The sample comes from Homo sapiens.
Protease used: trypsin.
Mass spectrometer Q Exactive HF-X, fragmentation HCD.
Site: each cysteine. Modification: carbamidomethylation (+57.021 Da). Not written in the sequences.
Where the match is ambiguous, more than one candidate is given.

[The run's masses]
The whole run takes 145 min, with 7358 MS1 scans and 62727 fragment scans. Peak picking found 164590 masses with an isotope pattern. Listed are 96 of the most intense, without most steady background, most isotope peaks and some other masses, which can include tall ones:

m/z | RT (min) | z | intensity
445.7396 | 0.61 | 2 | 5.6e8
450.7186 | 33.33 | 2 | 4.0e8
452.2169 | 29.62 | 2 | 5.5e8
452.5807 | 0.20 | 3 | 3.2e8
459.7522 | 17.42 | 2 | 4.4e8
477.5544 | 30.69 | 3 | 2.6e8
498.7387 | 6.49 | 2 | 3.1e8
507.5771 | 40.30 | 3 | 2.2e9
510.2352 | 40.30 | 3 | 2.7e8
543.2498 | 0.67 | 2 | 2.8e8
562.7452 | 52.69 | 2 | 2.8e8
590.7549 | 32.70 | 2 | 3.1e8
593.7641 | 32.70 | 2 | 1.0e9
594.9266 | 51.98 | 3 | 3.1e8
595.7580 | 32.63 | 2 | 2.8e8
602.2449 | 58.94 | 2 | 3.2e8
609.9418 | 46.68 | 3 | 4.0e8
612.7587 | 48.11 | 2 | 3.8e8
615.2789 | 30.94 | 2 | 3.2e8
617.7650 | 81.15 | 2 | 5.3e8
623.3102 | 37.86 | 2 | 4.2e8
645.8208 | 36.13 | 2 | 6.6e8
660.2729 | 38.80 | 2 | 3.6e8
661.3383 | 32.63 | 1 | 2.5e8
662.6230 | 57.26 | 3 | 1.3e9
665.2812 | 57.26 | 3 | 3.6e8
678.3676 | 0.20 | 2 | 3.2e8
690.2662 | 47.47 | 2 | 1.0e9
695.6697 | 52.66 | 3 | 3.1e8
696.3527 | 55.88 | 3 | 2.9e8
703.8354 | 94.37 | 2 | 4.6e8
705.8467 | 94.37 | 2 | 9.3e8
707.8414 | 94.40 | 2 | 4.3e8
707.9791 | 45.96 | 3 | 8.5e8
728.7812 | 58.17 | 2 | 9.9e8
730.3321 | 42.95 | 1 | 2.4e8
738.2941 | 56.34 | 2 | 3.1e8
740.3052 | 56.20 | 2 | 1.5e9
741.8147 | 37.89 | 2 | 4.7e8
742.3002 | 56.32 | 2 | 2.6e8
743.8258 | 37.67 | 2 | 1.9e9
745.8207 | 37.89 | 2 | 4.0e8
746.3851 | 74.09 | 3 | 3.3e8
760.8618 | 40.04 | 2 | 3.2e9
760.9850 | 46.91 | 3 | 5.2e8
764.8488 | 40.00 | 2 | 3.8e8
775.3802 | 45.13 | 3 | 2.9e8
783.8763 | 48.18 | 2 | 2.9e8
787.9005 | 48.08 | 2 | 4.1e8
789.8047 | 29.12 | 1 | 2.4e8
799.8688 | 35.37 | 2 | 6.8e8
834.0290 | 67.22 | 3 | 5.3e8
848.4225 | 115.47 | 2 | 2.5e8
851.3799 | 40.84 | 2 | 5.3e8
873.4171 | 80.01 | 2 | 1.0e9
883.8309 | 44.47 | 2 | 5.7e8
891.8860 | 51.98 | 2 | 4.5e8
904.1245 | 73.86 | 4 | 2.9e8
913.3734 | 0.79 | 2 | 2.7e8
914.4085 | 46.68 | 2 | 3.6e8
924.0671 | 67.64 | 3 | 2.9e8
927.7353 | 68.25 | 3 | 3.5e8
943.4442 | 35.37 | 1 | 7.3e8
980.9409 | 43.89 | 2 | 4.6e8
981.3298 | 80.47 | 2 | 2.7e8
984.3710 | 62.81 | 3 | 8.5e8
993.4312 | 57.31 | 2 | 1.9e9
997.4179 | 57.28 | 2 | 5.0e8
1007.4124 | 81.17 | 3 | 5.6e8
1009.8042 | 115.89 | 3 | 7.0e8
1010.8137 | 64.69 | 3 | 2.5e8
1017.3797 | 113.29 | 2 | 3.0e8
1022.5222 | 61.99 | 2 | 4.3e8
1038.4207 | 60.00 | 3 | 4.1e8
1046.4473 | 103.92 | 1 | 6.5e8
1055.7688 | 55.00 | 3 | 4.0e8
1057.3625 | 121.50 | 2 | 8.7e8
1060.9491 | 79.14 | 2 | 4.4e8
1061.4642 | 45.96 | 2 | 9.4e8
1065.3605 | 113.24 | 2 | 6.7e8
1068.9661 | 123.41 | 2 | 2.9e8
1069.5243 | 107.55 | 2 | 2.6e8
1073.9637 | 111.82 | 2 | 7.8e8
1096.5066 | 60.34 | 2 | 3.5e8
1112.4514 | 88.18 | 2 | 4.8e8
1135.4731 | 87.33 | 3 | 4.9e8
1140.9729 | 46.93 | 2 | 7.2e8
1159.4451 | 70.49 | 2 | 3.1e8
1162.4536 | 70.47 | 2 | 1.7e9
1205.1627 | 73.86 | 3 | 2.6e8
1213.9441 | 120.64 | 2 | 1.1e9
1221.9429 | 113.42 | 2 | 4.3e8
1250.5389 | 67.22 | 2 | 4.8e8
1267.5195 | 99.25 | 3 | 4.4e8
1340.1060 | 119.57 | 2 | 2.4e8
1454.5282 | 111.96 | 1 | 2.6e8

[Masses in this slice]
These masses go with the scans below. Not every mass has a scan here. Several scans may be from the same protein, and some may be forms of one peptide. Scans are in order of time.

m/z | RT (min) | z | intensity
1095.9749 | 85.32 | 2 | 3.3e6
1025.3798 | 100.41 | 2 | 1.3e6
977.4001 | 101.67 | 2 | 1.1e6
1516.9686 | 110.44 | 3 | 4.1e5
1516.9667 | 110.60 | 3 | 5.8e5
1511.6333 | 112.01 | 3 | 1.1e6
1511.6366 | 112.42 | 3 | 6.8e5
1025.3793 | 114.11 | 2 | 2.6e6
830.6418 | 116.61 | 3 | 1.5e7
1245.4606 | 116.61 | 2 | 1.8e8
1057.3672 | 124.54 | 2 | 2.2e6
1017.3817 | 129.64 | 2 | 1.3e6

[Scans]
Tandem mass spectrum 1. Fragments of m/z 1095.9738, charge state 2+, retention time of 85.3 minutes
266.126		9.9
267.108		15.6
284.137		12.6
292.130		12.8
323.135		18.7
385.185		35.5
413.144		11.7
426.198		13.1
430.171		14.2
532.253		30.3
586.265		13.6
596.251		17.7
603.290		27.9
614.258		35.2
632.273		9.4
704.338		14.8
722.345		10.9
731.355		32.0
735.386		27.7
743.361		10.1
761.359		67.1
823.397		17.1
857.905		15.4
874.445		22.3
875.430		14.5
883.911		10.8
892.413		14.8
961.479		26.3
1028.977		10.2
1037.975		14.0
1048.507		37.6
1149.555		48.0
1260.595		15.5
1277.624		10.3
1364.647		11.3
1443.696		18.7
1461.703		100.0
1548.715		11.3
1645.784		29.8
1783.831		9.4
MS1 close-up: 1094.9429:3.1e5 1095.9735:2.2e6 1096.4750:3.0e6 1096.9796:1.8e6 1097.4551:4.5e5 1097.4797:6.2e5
Matched peaks: none made
First choice: unknown

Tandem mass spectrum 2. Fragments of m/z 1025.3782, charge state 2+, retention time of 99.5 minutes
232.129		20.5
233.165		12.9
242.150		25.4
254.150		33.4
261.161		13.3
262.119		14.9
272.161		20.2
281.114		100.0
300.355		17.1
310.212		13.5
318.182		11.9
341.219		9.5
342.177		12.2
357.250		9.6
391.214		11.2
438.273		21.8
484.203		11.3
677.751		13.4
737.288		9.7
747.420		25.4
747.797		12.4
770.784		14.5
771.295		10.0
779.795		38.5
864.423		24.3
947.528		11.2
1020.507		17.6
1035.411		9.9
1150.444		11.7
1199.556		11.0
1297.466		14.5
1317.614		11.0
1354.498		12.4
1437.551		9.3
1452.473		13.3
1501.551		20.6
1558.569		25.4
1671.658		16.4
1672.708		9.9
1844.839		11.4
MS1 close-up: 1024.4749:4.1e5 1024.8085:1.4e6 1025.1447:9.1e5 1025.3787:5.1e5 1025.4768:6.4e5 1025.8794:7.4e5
Matched peaks:
- 281.114: y2+
- 779.795: b14-H3PO4++
- 1558.569: b14-H3PO4+
- 1501.551: b13-H3PO4+
- 1671.658: b15-H3PO4+
- 262.119: int. GFG
- 1297.466: b11-H3PO4+
- 677.751: b12-H3PO4++
- 261.161: int. LF
- 1452.473: b12+
- 233.165: int. LF-CO
- 1354.498: b12-H3PO4+
- 318.182: int. FGL
- 1150.444: b10-H3PO4+
- 391.214: b3+
- 1035.411: b9-H3PO4+
First choice: K[Label:2H(4)]EESEES[Phospho]DDDM[Oxidation]GFGLFD - possible, 60%; alternatively K[Label:2H(4)]EES[Phospho]EESDDDM[Oxidation]GFGLFD - possible, 40%
Source protein: Large ribosomal subunit protein P2 (RPLP2, P05387) (or a close relative)

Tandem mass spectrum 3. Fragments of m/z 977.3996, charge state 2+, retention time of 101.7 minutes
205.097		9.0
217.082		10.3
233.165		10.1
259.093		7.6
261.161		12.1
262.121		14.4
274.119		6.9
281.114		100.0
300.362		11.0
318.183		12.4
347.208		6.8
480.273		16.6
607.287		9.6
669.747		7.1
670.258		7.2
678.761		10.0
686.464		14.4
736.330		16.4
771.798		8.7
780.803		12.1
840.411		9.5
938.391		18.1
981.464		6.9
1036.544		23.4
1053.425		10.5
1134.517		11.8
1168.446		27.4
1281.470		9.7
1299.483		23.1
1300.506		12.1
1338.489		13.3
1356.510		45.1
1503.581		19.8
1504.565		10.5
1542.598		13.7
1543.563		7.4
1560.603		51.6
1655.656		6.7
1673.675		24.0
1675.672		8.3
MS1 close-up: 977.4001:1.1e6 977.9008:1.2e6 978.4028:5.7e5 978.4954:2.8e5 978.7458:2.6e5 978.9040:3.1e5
Matched peaks:
- 281.114: y2+
- 1560.603: b14+
- 1356.510: b12+
- 1168.446: b10+
- 1673.675: b15+
- 1299.483: b11+
- 1503.581: b13+
- 938.391: b8+
- 736.330: b6+
- 262.121: int. GFG
- 1542.598: b14-H2O+
- 1338.489: b12-H2O+
- 318.183: int. FGL
- 780.803: b14++
- 261.161: int. LF
- 1053.425: b9+
- 217.082: int. ES
- 233.165: int. LF-CO
- 678.761: b12++
- 1281.470: b11-H2O+
- 607.287: b5+
- 205.097: int. GF
- 771.798: b14-H2O++
- 259.093: int. EE
- 1543.563: b14-NH3+
- 669.747: b12-H2O++
- 1655.656: b15-H2O+
First choice: K[Label:2H(4)]EESEESDDDMGFGLFD - confident, 99%
Source protein: Large ribosomal subunit protein P2 (RPLP2, P05387) (or a close relative)

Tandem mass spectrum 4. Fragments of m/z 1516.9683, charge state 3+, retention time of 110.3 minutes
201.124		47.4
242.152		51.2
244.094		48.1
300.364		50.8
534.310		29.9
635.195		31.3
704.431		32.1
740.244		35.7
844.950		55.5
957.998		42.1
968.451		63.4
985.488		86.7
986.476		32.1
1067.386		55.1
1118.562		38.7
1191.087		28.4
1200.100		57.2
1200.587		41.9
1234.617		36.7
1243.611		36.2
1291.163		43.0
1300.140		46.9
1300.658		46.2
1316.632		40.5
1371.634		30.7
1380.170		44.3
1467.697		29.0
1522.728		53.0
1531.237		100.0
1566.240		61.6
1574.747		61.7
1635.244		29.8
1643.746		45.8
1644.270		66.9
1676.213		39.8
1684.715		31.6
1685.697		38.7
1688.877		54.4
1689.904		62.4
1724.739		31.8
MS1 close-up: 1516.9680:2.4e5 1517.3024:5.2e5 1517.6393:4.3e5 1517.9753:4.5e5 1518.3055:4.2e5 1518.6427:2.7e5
Matched peaks:
- 1531.237: b26++
- 985.488: b8+
- 968.451: b8-NH3+
- 1574.747: b27++
- 1566.240: b27-NH3++
- 1200.100: b20++
- 844.950: b14++
- 1688.877: b14+
- 1522.728: b26-NH3++
- 242.152: int. LQ
- 244.094: int. EN
- 201.124: b2+
- 1300.140: b22++
- 1380.170: b23++
- 1291.163: b22-H2O++
- 957.998: b16++
- 1316.632: b11+
- 1118.562: b19++
- 1234.617: b21-H2O++
- 1243.611: b21++
- 704.431: int. PPHR[Label:13C(6)]PI
- 1371.634: b23-NH3++
- 1191.087: b20-H2O++
First choice: SLLQENNWPPHR[Label:13C(6)]PIPEYGTYSLCSSQSSS[Phospho]PTEM[Oxidation]DENES[Phospho] - possible, 50%; alternatively SLLQENNWPPHR[Label:13C(6)]PIPEYGTYSLCSSQSS[Phospho]SPTEM[Oxidation]DENES[Phospho] - unlikely, 10%; alternatively SLLQENNWPPHR[Label:13C(6)]PIPEYGTYSLCSSQSSSPT[Phospho]EM[Oxidation]DENES[Phospho] - unlikely, 10%; alternatively SLLQENNWPPHR[Label:13C(6)]PIPEYGTYSLCSSQSS[Phospho]S[Phospho]PTEM[Oxidation]DENES - unlikely, 10%
Source protein: TRAF-interacting protein with FHA domain-containing protein A (TIFA, Q96CG3), if the peptide is right

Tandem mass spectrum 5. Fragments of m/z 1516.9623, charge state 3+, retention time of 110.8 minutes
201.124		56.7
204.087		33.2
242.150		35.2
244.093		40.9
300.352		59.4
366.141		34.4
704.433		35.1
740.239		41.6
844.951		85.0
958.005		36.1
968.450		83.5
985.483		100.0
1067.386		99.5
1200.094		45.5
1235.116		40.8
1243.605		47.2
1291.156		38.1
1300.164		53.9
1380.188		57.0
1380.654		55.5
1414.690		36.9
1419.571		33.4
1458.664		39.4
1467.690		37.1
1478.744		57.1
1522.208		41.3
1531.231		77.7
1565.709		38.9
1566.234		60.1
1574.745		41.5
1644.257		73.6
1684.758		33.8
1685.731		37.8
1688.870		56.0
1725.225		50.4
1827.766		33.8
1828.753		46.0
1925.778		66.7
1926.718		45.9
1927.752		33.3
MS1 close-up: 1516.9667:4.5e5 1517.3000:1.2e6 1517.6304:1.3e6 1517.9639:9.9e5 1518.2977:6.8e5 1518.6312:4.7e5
Matched peaks:
- 985.483: b8+
- 844.951: b14++
- 968.450: b8-NH3+
- 1531.231: b26++
- 1566.234: b27-NH3++
- 1478.744: b12+
- 1380.188: b23++
- 201.124: b2+
- 1688.870: b14+
- 1300.164: b22++
- 1243.605: b21++
- 1200.094: b20++
- 1574.745: b27++
- 1522.208: b26-H2O++
- 244.093: int. EN
- 1235.116: b21-NH3++
- 1458.664: b25-NH3++
- 1291.156: b22-H2O++
- 1414.690: b24-H2O++
- 958.005: b16++
- 242.150: int. LQ
- 704.433: int. PPHR[Label:13C(6)]PI
First choice: SLLQENNWPPHR[Label:13C(6)]PIPEYGTYSLCSSQSSS[Phospho]PTEM[Oxidation]DENES[Phospho] - unlikely, 25%; alternatively SLLQENNWPPHR[Label:13C(6)]PIPEYGTYSLCSSQSS[Phospho]S[Phospho]PTEM[Oxidation]DENES - unlikely, 20%; alternatively SLLQENNWPPHR[Label:13C(6)]PIPEYGTYSLCSSQS[Phospho]SS[Phospho]PTEM[Oxidation]DENES - unlikely, 10%; alternatively SLLQENNWPPHR[Label:13C(6)]PIPEYGTYSLCSSQSS[Phospho]SPTEM[Oxidation]DENES[Phospho] - unlikely, 5%
Source protein: TRAF-interacting protein with FHA domain-containing protein A (TIFA, Q96CG3), if the peptide is right

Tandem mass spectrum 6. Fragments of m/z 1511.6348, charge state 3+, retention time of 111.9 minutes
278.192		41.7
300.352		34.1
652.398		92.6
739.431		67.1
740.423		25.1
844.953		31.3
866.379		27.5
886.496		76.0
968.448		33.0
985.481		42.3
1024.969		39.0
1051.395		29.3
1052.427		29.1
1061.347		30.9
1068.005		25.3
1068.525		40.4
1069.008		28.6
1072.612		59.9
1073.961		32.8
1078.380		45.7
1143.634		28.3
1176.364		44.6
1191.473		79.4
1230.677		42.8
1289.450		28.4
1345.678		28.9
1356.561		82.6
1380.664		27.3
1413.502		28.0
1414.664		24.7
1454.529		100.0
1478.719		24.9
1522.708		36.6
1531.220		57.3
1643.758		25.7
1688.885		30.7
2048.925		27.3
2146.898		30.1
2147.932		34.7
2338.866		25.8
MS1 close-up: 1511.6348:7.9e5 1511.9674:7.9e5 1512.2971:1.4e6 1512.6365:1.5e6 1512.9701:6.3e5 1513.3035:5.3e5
Matched peaks:
- 1531.220: b26++
- 985.481: b8+
- 1522.708: b26-NH3++
- 968.448: b8-NH3+
- 844.953: b14++
- 1688.885: b14+
- 1051.395: y9+
- 1414.664: b24-H2O++
First choice: SLLQENNWPPHR[Label:13C(6)]PIPEYGTYSLCSSQSS[Phospho]S[Phospho]PTEMDENES - unlikely, 10%; alternatively SLLQENNWPPHR[Label:13C(6)]PIPEYGTYSLCSSQS[Phospho]SS[Phospho]PTEMDENES - unlikely, 10%; alternatively SLLQENNWPPHR[Label:13C(6)]PIPEYGTYSLCS[Phospho]SQSSS[Phospho]PTEMDENES - unlikely, 5%; alternatively SLLQENNWPPHR[Label:13C(6)]PIPEYGTYS[Phospho]LCSSQSSS[Phospho]PTEMDENES - unlikely, 5%
Source protein: TRAF-interacting protein with FHA domain-containing protein A (TIFA, Q96CG3), if the peptide is right

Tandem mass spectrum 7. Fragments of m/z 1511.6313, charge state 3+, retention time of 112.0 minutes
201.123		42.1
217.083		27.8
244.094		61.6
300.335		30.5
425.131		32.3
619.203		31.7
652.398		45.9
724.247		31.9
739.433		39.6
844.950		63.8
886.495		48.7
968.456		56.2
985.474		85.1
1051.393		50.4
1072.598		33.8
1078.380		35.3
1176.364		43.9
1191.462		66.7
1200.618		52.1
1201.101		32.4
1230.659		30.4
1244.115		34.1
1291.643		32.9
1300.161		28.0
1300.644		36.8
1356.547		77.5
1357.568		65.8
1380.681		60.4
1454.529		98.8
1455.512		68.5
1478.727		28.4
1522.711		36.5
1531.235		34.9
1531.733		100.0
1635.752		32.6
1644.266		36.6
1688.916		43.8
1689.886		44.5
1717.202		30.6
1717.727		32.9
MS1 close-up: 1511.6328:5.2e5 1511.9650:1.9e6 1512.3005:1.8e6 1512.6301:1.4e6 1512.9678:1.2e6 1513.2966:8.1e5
Matched peaks:
- 1531.733: b26++ isotope
- 985.474: b8+
- 844.950: b14++
- 968.456: b8-NH3+
- 1051.393: y9+
- 1688.916: b14+
- 201.123: b2+
- 1522.711: b26-NH3++
- 1531.235: b26++
- 1291.643: b22-NH3++
- 724.247: y6+
- 1300.161: b22++
- 217.083: y2-H2O+
First choice: SLLQENNWPPHR[Label:13C(6)]PIPEYGTYSLCSSQS[Phospho]SS[Phospho]PTEMDENES - unlikely, 25%; alternatively SLLQENNWPPHR[Label:13C(6)]PIPEYGTYSLCSSQSS[Phospho]S[Phospho]PTEMDENES - unlikely, 15%; alternatively SLLQENNWPPHR[Label:13C(6)]PIPEYGTYSLCSSQS[Phospho]S[Phospho]SPTEMDENES - unlikely, 5%
Source protein: TRAF-interacting protein with FHA domain-containing protein A (TIFA, Q96CG3), if the peptide is right

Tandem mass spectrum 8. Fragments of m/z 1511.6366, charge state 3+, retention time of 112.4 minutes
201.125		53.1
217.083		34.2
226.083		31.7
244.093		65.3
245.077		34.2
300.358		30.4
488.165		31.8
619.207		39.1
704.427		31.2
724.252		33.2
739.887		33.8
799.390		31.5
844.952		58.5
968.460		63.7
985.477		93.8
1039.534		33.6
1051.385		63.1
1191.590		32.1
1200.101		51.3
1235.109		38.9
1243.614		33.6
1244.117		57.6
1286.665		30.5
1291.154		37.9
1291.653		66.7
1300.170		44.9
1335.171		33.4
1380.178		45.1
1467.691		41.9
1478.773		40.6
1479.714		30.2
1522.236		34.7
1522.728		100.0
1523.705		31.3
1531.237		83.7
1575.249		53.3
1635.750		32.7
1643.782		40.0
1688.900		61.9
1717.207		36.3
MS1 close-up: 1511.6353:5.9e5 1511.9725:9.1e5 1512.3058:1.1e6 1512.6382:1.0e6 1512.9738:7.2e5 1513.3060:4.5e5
Matched peaks:
- 1522.728: b26-NH3++
- 985.477: b8+
- 1531.237: b26++
- 1291.653: b22-NH3++
- 244.093: int. EN
- 968.460: b8-NH3+
- 1051.385: y9+
- 1688.900: b14+
- 844.952: b14++
- 1244.117: b21++ isotope
- 201.125: b2+
- 1200.101: b20++
- 1380.178: b23++
- 1300.170: b22++
- 1478.773: b12+
- 1235.109: b21-NH3++
- 1291.154: b22-H2O++
- 1522.236: b26-H2O++
- 217.083: y2-H2O+
- 245.077: int. DE
- 739.887: b12++
- 1039.534: b17++
- 1243.614: b21++
- 724.252: y6+
- 1191.590: b20-NH3++
- 488.165: int. DENE
- 226.083: int. EN-H2O
- 799.390: b7+
- 704.427: int. PPHR[Label:13C(6)]PI
First choice: SLLQENNWPPHR[Label:13C(6)]PIPEYGTYSLCSSQS[Phospho]SS[Phospho]PTEMDENES - unlikely, 20%; alternatively SLLQENNWPPHR[Label:13C(6)]PIPEYGTYSLCS[Phospho]SQSSS[Phospho]PTEMDENES - unlikely, 15%; alternatively SLLQENNWPPHR[Label:13C(6)]PIPEYGTYSLCSSQSS[Phospho]S[Phospho]PTEMDENES - unlikely, 15%; alternatively SLLQENNWPPHR[Label:13C(6)]PIPEYGTYSLCSS[Phospho]QSSS[Phospho]PTEMDENES - unlikely, 10%
Source protein: TRAF-interacting protein with FHA domain-containing protein A (TIFA, Q96CG3), if the peptide is right

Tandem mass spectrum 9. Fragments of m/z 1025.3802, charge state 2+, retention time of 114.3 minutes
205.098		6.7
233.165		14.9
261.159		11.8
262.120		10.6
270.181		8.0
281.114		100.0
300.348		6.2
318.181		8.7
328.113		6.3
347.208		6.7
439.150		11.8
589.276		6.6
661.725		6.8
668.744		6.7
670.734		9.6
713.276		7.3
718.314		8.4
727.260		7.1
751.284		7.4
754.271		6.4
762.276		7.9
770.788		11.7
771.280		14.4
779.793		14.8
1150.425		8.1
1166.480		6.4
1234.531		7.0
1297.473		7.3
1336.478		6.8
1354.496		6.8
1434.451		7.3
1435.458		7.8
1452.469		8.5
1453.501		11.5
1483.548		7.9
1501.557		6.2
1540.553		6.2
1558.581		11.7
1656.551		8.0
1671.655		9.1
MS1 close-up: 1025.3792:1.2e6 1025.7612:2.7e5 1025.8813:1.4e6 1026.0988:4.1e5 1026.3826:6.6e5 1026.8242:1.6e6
Relative to scan 3, the neutral mass is about 95.96 Da heavier. Shared peaks include scan 3's y2+. Shifted by that mass: that scan's b12+ to 1452.469, b14+ to 1656.551.
Matched peaks:
- 281.114: y2+
- 233.165: int. LF-CO
- 779.793: b14-H3PO4++
- 261.159: int. LF
- 1558.581: b14-H3PO4+
- 262.120: int. GFG
- 1671.655: b15-H3PO4+
- 318.181: int. FGL
- 1452.469: b12+
- 718.314: b6-H3PO4+
- 1150.425: b10-H3PO4+
- 1656.551: b14+
- 1435.458: b12-NH3+
- 751.284: b13-H3PO4++
- 1434.451: b12-H2O+
- 1297.473: b11-H3PO4+
- 1354.496: b12-H3PO4+
- 205.098: int. GF
- 589.276: b5-H3PO4+
- 1501.557: b13-H3PO4+
First choice: K[Label:2H(4)]EES[Phospho]EESDDDM[Oxidation]GFGLFD - likely, 75%; alternatively K[Label:2H(4)]EESEES[Phospho]DDDM[Oxidation]GFGLFD - unlikely, 20%
Source protein: Large ribosomal subunit protein P2 (RPLP2, P05387) (or a close relative)

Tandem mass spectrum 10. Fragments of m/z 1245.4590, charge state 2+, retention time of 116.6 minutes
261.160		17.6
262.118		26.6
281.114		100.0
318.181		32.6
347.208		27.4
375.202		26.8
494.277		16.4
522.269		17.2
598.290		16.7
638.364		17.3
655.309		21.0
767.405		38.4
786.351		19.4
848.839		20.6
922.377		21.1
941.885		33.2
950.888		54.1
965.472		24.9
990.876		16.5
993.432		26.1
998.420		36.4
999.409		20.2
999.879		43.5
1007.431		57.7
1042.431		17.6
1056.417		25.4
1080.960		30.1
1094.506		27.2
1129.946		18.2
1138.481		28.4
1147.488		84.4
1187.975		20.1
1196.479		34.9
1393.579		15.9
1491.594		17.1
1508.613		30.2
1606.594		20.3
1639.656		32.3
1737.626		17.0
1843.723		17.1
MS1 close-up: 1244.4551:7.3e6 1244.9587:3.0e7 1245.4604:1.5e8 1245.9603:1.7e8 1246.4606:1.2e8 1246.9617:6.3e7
Matched peaks:
- 281.114: y2+
- 999.879: b17-H3PO4++
- 767.405: b6+
- 1196.479: precursor-H3PO4++
- 318.181: int. FGL
- 1094.506: b9-H3PO4+
- 375.202: int. GFGL
- 262.118: int. GFG
- 1056.417: b18-H3PO4++
- 965.472: b8-H3PO4+
- 655.309: y6+
- 1606.594: b13-H3PO4+
- 786.351: y7+
- 1129.946: b19-H3PO4++
- 638.364: b5+
- 1737.626: b14-H3PO4+
- 598.290: y5+
First choice: DEK[Label:2H(4)]K[Label:2H(4)]EES[Phospho]EES[Phospho]DDDMGFGLFD - confident, 99%
Source protein: Large ribosomal subunit protein P2 (RPLP2, P05387)

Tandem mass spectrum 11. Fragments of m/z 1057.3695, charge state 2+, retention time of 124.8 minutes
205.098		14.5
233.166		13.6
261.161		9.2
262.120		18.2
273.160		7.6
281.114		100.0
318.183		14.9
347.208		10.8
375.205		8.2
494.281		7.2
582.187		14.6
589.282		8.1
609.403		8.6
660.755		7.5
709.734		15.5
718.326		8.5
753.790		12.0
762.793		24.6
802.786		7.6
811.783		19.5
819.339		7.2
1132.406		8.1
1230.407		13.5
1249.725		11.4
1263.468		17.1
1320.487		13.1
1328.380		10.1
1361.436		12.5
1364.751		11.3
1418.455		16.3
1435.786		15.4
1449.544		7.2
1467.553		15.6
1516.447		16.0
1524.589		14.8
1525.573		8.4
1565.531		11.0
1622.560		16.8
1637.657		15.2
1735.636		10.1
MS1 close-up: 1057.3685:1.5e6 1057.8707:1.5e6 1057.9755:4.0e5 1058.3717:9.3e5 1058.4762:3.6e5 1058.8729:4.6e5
Relative to scan 3, this peptide measures about 159.94 Da heavier. Shared peaks include scan 3's y2+. Moved by the same mass: scan 3's b10+ to 1328.380, b12+ to 1516.447.
Matched peaks:
- 281.114: y2+
- 811.783: b14-H3PO4++
- 262.120: int. GFG
- 1622.560: b14-H3PO4+
- 1418.455: b12-H3PO4+
- 1516.447: b12+
- 709.734: b12-H3PO4++
- 318.183: int. FGL
- 205.098: int. GF
- 233.166: int. LF-CO
- 1230.407: b10-H3PO4+
- 1361.436: b11-H3PO4+
- 1565.531: b13-H3PO4+
- 1328.380: b10+
- 1735.636: b15-H3PO4+
- 261.161: int. LF
- 718.326: b6-H3PO4+
- 375.205: int. GFGL
- 589.282: b5-H3PO4+
First choice: K[Label:2H(4)]EES[Phospho]EES[Phospho]DDDMGFGLFD - confident, 99%
Source protein: Large ribosomal subunit protein P2 (RPLP2, P05387) (or a close relative)

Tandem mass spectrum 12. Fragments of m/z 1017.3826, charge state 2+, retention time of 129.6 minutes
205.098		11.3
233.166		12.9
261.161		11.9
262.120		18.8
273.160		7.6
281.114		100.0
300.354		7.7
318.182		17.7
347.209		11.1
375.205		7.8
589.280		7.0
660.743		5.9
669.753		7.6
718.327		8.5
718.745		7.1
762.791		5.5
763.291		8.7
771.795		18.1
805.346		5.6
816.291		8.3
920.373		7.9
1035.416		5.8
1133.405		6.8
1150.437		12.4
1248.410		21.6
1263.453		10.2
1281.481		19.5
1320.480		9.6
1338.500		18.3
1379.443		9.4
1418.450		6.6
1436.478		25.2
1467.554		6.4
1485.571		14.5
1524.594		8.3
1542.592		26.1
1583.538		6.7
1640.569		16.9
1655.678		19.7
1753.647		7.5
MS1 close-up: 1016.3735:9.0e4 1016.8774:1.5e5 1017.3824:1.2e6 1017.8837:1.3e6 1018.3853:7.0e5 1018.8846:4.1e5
Relative to scan 11, this peptide measures about 79.97 Da lighter. Recurring here: that scan's y2+. Moved by the same mass: scan 11's b10+ to 1248.410, b12+ to 1436.478.
Matched peaks:
- 281.114: y2+
- 1542.592: b14-H3PO4+
- 1436.478: b12+
- 1248.410: b10+
- 1655.678: b15-H3PO4+
- 1281.481: b11-H3PO4+
- 262.120: int. GFG
- 1338.500: b12-H3PO4+
- 771.795: b14-H3PO4++
- 318.182: int. FGL
- 1640.569: b14+
- 1485.571: b13-H3PO4+
- 233.166: int. LF-CO
- 1150.437: b10-H3PO4+
- 261.161: int. LF
- 205.098: int. GF
- 1379.443: b11+
- 718.327: b6-H3PO4+
- 816.291: b6+
- 920.373: b8-H3PO4+
- 375.205: int. GFGL
- 669.753: b12-H3PO4++
- 1753.647: b15+
- 718.745: b12++
- 589.280: b5-H3PO4+
- 1583.538: b13+
- 1418.450: b12-H2O+
- 1035.416: b9-H3PO4+
- 805.346: b7-H3PO4+
First choice: K[Label:2H(4)]EES[Phospho]EESDDDMGFGLFD - probable, 95%
Source protein: Large ribosomal subunit protein P2 (RPLP2, P05387) (or a close relative)

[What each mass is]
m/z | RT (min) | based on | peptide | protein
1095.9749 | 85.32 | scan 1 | unknown | -
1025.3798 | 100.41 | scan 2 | K[Label:2H(4)]EESEES[Phospho]DDDM[Oxidation]GFGLFD (site uncertain) | RPLP2 (or a close relative)
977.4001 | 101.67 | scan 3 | K[Label:2H(4)]EESEESDDDMGFGLFD | RPLP2 (or a close relative)
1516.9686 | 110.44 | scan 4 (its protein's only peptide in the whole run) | SLLQENNWPPHR[Label:13C(6)]PIPEYGTYSLCSSQSSS[Phospho]PTEM[Oxidation]DENES[Phospho] (only a guess) | TIFA, if the peptide is right (rests on one peptide)
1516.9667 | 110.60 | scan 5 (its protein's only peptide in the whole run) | SLLQENNWPPHR[Label:13C(6)]PIPEYGTYSLCSSQSSS[Phospho]PTEM[Oxidation]DENES[Phospho] (only a guess) | TIFA, if the peptide is right (rests on one peptide)
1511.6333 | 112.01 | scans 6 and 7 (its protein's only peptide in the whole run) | SLLQENNWPPHR[Label:13C(6)]PIPEYGTYSLCSSQS[Phospho]SS[Phospho]PTEMDENES (only a guess) | TIFA, if the peptide is right (rests on one peptide)
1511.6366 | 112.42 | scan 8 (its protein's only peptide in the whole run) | SLLQENNWPPHR[Label:13C(6)]PIPEYGTYSLCSSQS[Phospho]SS[Phospho]PTEMDENES (only a guess) | TIFA, if the peptide is right (rests on one peptide)
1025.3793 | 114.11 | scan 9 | K[Label:2H(4)]EES[Phospho]EESDDDM[Oxidation]GFGLFD (site uncertain) | RPLP2 (or a close relative)
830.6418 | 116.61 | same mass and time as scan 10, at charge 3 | DEK[Label:2H(4)]K[Label:2H(4)]EES[Phospho]EES[Phospho]DDDMGFGLFD | RPLP2
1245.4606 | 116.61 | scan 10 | DEK[Label:2H(4)]K[Label:2H(4)]EES[Phospho]EES[Phospho]DDDMGFGLFD | RPLP2
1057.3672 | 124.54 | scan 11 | K[Label:2H(4)]EES[Phospho]EES[Phospho]DDDMGFGLFD | RPLP2 (or a close relative)
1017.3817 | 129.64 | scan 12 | K[Label:2H(4)]EES[Phospho]EESDDDMGFGLFD | RPLP2 (or a close relative)

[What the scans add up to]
- Scans 2, 3, 9, 10, 11 and 12: 2 peptides of Large ribosomal subunit protein P2 (RPLP2, P05387). These scans cover residues 96-115 of its 115 residues. 1 of the peptides could also come from a close relative.